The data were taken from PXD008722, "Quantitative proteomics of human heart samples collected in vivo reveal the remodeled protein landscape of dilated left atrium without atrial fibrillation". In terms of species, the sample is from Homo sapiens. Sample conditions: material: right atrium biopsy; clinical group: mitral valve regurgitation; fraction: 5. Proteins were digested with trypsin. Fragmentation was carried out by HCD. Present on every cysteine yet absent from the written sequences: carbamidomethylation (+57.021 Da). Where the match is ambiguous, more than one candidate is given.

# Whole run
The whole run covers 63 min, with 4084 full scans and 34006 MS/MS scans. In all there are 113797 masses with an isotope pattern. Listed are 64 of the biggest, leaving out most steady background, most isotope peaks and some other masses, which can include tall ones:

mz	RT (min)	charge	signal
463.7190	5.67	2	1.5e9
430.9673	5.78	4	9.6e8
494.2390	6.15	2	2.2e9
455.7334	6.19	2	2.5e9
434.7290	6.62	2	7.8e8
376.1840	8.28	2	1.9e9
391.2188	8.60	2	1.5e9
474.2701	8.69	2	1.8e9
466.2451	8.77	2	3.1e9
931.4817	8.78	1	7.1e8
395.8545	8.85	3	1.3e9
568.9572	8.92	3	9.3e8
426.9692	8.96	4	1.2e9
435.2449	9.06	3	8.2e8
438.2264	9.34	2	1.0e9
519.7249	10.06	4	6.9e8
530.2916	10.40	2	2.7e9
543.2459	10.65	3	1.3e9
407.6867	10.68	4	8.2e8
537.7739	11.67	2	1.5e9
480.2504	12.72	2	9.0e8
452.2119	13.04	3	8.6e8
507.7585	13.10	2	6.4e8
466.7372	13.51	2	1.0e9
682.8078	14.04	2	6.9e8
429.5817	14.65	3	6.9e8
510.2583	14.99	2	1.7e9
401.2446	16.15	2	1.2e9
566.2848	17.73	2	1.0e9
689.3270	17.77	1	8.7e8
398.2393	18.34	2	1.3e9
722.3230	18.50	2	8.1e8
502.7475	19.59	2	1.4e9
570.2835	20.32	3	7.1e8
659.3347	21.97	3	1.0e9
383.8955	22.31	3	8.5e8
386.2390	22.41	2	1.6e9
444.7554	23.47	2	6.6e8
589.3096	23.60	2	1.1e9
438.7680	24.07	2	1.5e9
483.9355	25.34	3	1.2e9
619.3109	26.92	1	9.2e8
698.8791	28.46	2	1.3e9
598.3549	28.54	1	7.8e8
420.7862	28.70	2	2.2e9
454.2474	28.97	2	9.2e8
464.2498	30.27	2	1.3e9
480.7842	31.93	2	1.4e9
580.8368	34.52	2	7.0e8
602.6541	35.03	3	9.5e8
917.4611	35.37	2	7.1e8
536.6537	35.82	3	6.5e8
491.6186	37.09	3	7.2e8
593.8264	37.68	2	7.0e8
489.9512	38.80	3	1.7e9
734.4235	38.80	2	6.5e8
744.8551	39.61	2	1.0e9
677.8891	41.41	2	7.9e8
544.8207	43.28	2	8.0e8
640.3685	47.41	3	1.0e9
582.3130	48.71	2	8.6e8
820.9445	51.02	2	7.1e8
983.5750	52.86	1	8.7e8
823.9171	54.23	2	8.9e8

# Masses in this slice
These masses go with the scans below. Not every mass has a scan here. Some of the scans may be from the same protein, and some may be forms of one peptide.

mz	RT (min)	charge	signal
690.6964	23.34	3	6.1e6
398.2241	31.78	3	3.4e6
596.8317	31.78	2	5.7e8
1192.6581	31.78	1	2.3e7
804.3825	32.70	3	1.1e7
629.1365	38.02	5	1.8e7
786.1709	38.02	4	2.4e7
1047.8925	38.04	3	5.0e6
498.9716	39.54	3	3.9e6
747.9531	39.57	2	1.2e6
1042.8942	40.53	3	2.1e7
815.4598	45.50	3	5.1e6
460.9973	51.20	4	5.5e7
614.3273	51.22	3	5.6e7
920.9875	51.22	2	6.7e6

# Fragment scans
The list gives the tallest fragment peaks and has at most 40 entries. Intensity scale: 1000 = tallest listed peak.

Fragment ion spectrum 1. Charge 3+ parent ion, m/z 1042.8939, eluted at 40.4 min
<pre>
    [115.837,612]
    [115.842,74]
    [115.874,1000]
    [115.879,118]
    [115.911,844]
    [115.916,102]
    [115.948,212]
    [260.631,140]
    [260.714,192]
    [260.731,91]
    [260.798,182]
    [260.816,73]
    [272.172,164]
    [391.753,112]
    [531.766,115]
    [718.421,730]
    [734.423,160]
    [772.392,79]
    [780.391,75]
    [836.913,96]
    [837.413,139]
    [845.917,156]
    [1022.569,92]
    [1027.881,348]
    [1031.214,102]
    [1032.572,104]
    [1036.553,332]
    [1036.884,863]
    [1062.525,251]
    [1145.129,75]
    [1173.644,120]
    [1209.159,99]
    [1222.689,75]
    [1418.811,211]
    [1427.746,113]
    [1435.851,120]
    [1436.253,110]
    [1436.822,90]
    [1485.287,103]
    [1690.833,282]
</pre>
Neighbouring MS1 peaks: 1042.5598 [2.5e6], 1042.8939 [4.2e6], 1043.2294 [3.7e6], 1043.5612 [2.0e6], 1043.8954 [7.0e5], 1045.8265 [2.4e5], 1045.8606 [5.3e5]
Plausible peptides:
* VRAHNMAGPGAPVTTTEPVTVQEILQRPR at M+1, probability 90%
Protein: Myosin-binding protein C, cardiac-type (MYBPC3, Q14896)
Peak labels:
mz,ion
272.172,y2
391.753,y6^2
718.421,y12^2
1032.572,y18^2
1145.129,y21^2
1173.644,y22^2
1209.159,y23^2
780.391,b7
837.413,b8
1062.525,b11
531.766,b11^2
1690.833,b17
845.917,b17^2
1427.746,b27^2
1022.569,y8-17
1222.689,y10-17
1418.811,y12-17
772.392,b16-18^2
836.913,b17-18^2
1036.553,precursor-18^3
1036.884,precursor-17^3

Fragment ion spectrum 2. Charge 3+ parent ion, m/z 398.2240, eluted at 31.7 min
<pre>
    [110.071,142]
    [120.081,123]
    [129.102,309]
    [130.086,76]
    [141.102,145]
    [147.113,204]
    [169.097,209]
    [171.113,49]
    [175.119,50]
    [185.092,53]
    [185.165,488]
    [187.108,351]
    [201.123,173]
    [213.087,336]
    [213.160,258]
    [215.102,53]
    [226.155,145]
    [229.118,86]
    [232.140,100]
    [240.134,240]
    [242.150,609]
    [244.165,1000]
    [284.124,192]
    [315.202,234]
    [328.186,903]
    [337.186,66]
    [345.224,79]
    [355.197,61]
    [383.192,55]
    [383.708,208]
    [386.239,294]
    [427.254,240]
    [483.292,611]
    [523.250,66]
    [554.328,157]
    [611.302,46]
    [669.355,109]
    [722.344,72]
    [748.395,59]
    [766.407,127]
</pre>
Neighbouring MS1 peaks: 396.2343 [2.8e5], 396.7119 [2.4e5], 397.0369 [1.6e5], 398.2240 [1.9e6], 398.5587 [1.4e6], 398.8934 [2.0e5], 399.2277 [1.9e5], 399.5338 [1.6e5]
Plausible peptides:
* VIDVPDAPAAPK, probability 99%
Protein: Myosin-binding protein C, cardiac-type (MYBPC3, Q14896)
Peak labels:
mz,ion
147.113,y1
244.165,y2
315.202,y3
386.239,y4
483.292,y5
242.150,y5^2
554.328,y6
669.355,y7
766.407,y8
383.708,y8^2
213.160,b2
328.186,b3
427.254,b4
129.102,y1-18
130.086,y1-17
226.155,y2-18
748.395,y8-18
185.165,a2
141.102,internal AP-28
169.097,internal AP
185.092,internal PD-28
187.108,internal DV-28
201.123,internal ID-28
213.087,internal PD
215.102,internal DV
229.118,internal ID
240.134,internal APA
284.124,internal PDA
337.186,internal PAAP
383.192,internal VPDA
523.250,internal PDAPAA

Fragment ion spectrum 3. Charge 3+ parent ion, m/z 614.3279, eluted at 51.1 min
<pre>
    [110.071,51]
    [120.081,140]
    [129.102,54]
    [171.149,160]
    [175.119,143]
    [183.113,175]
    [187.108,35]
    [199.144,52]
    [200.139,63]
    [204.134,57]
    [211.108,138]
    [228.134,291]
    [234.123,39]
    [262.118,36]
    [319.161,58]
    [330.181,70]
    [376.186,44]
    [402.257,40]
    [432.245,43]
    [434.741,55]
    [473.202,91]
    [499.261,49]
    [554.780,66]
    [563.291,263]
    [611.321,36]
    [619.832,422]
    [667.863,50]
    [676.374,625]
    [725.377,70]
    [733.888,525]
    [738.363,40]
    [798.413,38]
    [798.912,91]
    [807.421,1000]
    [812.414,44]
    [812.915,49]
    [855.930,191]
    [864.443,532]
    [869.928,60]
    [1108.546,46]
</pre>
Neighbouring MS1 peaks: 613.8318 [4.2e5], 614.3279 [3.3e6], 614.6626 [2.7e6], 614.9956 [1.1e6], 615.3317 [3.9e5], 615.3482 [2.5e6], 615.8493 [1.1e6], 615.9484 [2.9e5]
Plausible peptides:
* LNFDLIQELSHEARR, probability 99%
Protein: Myosin-binding protein C, cardiac-type (MYBPC3, Q14896)
Peak labels:
mz,ion
175.119,y1
402.257,y3
434.741,y7^2
499.261,y8^2
563.291,y9^2
619.832,y10^2
676.374,y11^2
733.888,y12^2
807.421,y13^2
864.443,y14^2
228.134,b2
738.363,y6-17
1108.546,y9-17
554.780,y9-17^2
611.321,y10-17^2
667.863,y11-17^2
725.377,y12-17^2
798.413,y13-18^2
798.912,y13-17^2
855.930,y14-17^2
211.108,b2-17
473.202,b4-17
200.139,a2
234.123,internal NF-28
262.118,internal NF
376.186,internal FDL
110.071,imm(H)
120.081,imm(F)

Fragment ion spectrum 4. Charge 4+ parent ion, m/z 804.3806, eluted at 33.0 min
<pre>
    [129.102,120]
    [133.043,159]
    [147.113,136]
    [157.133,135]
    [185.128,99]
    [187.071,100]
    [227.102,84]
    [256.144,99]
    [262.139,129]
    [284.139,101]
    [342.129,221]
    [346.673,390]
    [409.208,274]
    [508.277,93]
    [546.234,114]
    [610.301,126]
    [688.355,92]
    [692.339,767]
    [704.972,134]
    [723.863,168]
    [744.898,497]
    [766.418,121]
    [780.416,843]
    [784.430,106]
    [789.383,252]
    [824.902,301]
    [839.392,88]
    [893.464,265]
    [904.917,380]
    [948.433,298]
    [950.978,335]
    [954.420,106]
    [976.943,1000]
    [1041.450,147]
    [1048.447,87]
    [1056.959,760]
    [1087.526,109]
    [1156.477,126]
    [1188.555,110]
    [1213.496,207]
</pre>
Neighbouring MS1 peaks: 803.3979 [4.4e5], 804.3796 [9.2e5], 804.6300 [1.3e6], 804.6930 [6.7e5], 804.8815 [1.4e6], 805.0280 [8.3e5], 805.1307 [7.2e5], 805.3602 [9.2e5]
Plausible peptides:
* AITQGNKAPARPAPDAPEDTGDSDEW[+15.9949]VFDK, probability 75%
Protein: Myosin-binding protein C, cardiac-type (MYBPC3, Q14896), if the peptide is right
Peak labels:
mz,ion
147.113,y1
262.139,y2
409.208,y3
508.277,y4
839.392,y6
954.420,y7
1041.450,y8
1156.477,y9
1213.496,y10
185.128,b2
784.430,b8
744.898,b15^2
780.416,b16^2
893.464,b18^2
950.978,b19^2
1087.526,b22^2
1188.555,b24^2
129.102,y1-18
692.339,y5-18
346.673,y5-18^2
766.418,b8-18
157.133,a2
187.071,internal DA
227.102,internal PE
342.129,internal PED

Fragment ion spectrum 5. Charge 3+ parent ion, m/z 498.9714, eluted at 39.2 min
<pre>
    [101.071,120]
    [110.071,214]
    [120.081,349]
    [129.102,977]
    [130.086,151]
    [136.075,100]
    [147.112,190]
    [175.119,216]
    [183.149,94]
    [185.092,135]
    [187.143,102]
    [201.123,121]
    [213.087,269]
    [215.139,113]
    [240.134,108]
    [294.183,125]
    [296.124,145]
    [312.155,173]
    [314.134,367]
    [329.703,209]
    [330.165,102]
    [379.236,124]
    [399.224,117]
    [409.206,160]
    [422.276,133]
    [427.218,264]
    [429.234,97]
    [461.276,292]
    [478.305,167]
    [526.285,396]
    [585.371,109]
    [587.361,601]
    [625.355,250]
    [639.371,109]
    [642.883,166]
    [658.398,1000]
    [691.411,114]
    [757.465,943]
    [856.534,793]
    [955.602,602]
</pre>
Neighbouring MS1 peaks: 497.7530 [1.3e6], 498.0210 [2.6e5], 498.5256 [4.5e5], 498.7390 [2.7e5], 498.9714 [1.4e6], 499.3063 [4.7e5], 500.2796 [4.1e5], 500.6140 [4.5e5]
Plausible peptides:
* IPDTIVVVAGNKLR, probability 99%
Protein: Myosin-binding protein C, cardiac-type (MYBPC3, Q14896)
Peak labels:
mz,ion
175.119,y1
587.361,y5
294.183,y5^2
658.398,y6
329.703,y6^2
757.465,y7
379.236,y7^2
856.534,y8
955.602,y9
478.305,y9^2
585.371,y11^2
642.883,y12^2
691.411,y13^2
461.276,y13^3
427.218,b4
639.371,b6
409.206,b4-18
183.149,a2
399.224,a4
185.092,internal PD-28
187.143,internal TI-28
213.087,internal PD
215.139,internal TI
296.124,internal PDT-18
312.155,internal DTI-18
314.134,internal PDT
330.165,internal DTI
429.234,internal DTIV
526.285,internal PDTIV
625.355,internal PDTIVV

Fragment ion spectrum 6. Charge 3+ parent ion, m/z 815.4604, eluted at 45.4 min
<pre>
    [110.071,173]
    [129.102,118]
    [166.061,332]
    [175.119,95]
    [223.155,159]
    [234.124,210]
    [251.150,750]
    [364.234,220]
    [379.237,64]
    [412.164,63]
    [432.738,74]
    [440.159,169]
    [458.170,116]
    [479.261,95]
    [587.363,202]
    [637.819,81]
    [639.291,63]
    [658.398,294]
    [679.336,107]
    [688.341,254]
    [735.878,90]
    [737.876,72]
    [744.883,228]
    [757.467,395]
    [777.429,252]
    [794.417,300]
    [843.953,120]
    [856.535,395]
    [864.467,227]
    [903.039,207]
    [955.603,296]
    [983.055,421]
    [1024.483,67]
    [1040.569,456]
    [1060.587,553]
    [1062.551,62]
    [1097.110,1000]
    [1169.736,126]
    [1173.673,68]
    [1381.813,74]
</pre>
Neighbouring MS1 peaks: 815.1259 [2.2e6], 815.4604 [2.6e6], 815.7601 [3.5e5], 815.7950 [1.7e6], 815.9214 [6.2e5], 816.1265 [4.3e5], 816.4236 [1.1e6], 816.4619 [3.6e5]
Plausible peptides:
* IHLDCPGRIPDTIVVVAGNKLR at M+1, probability 99%
Protein: Myosin-binding protein C, cardiac-type (MYBPC3, Q14896)
Peak labels:
mz,ion
175.119,y1
587.363,y5
658.398,y6
757.467,y7
379.237,y7^2
856.535,y8
955.603,y9
1169.736,y11
1381.813,y13
903.039,y17^2
983.055,y18^2
1040.569,y19^2
1097.110,y20^2
777.429,y21^3
251.150,b2
364.234,b3
479.261,b4
639.291,b5
1062.551,b9
637.819,b11^2
688.341,b12^2
744.883,b13^2
794.417,b14^2
843.953,b15^2
679.336,b12-18^2
735.878,b13-18^2
223.155,a2
110.071,imm(H)

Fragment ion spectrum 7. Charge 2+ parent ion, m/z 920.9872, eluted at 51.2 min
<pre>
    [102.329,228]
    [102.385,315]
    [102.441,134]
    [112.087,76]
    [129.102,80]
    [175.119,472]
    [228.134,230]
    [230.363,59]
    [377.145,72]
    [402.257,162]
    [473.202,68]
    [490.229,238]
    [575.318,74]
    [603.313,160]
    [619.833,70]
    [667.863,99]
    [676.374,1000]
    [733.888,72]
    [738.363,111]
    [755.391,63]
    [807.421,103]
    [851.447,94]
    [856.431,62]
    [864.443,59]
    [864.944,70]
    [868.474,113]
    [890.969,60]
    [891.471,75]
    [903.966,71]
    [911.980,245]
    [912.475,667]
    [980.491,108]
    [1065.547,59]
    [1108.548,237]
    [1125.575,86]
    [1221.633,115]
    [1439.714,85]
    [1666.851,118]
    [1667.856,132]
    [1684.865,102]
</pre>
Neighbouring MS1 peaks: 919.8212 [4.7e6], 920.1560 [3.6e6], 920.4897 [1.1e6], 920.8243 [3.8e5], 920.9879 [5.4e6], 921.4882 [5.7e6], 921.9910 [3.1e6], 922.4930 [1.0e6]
Same neutral mass as scan 3, in a different charge state and at about the same time. Shared peaks include scan 3's b2, y1, y3, y10^2, y11^2, y12^2, y13^2 and y14^2.
Plausible peptides:
* LNFDLIQELSHEARR, probability 99%
Protein: Myosin-binding protein C, cardiac-type (MYBPC3, Q14896)
Peak labels:
mz,ion
175.119,y1
402.257,y3
755.391,y6
868.474,y7
1125.575,y9
619.833,y10^2
676.374,y11^2
733.888,y12^2
807.421,y13^2
864.443,y14^2
228.134,b2
490.229,b4
603.313,b5
1439.714,b12
1666.851,b14
738.363,y6-17
851.447,y7-17
980.491,y8-17
1108.548,y9-17
1221.633,y10-17
667.863,y11-17^2
473.202,b4-17
575.318,a5
911.980,precursor-18^2
912.475,precursor-17^2
377.145,internal NFD
112.087,imm(R-17)
864.944,y14^2 13C
1667.856,b14 13C

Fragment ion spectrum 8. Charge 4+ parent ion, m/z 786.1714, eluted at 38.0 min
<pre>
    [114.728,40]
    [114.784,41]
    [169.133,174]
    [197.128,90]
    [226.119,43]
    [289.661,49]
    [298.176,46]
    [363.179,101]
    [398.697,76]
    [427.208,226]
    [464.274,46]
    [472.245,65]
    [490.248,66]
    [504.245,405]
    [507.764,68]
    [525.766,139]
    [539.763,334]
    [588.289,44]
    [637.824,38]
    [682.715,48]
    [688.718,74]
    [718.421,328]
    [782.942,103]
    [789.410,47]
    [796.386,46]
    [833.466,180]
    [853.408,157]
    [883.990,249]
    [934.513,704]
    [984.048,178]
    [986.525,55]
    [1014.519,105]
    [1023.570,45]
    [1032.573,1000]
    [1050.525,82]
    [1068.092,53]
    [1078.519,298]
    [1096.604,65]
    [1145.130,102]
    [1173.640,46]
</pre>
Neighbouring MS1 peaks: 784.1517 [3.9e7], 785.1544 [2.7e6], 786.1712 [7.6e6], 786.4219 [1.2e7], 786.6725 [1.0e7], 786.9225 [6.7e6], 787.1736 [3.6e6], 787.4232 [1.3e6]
Plausible peptides:
* VRAHNM[+15.9949]AGPGAPVTTTEPVTVQEILQRPR, probability 99%
Protein: Myosin-binding protein C, cardiac-type (MYBPC3, Q14896)
Peak labels:
mz,ion
718.421,y12^2
782.942,y13^2
833.466,y14^2
883.990,y15^2
934.513,y16^2
984.048,y17^2
1032.573,y18^2
688.718,y18^3
1068.092,y19^2
1096.604,y20^2
1145.130,y21^2
1173.640,y22^2
464.274,b4
289.661,b5^2
363.179,b6^2
796.386,b7
398.697,b7^2
853.408,b8
427.208,b8^2
504.245,b10^2
1078.519,b11
539.763,b11^2
588.289,b12^2
637.824,b13^2
1023.570,y18-18^2
789.410,b8-64
1014.519,b11-64
1050.525,a11
169.133,internal PV-28
197.128,internal PV
226.119,internal AGP
298.176,internal PVT

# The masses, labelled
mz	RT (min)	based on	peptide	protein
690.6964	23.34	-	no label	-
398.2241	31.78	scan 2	VIDVPDAPAAPK	MYBPC3
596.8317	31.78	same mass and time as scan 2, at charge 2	VIDVPDAPAAPK	MYBPC3
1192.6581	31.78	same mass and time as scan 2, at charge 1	VIDVPDAPAAPK	MYBPC3
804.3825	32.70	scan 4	AITQGNKAPARPAPDAPEDTGDSDEW[+15.9949]VFDK (uncertain)	MYBPC3, if the peptide is right
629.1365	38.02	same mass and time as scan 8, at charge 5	VRAHNM[+15.9949]AGPGAPVTTTEPVTVQEILQRPR	MYBPC3
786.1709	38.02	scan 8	VRAHNM[+15.9949]AGPGAPVTTTEPVTVQEILQRPR	MYBPC3
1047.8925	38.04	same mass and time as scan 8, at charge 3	VRAHNM[+15.9949]AGPGAPVTTTEPVTVQEILQRPR	MYBPC3
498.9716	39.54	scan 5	IPDTIVVVAGNKLR	MYBPC3
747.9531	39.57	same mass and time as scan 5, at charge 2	IPDTIVVVAGNKLR	MYBPC3
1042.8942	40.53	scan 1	VRAHNMAGPGAPVTTTEPVTVQEILQRPR at M+1	MYBPC3
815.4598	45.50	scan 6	IHLDCPGRIPDTIVVVAGNKLR at M+1	MYBPC3
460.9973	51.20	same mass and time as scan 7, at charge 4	LNFDLIQELSHEARR	MYBPC3
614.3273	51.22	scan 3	LNFDLIQELSHEARR	MYBPC3
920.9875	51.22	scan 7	LNFDLIQELSHEARR	MYBPC3

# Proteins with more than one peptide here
- Scans 1, 2, 3, 5, 6, 7 and 8: 5 peptides of Myosin-binding protein C, cardiac-type (MYBPC3, Q14896). These scans cover residues 647-668, 768-779, 821-835 and 944-972 of its 1274 residues. Scan 4 may belong here too.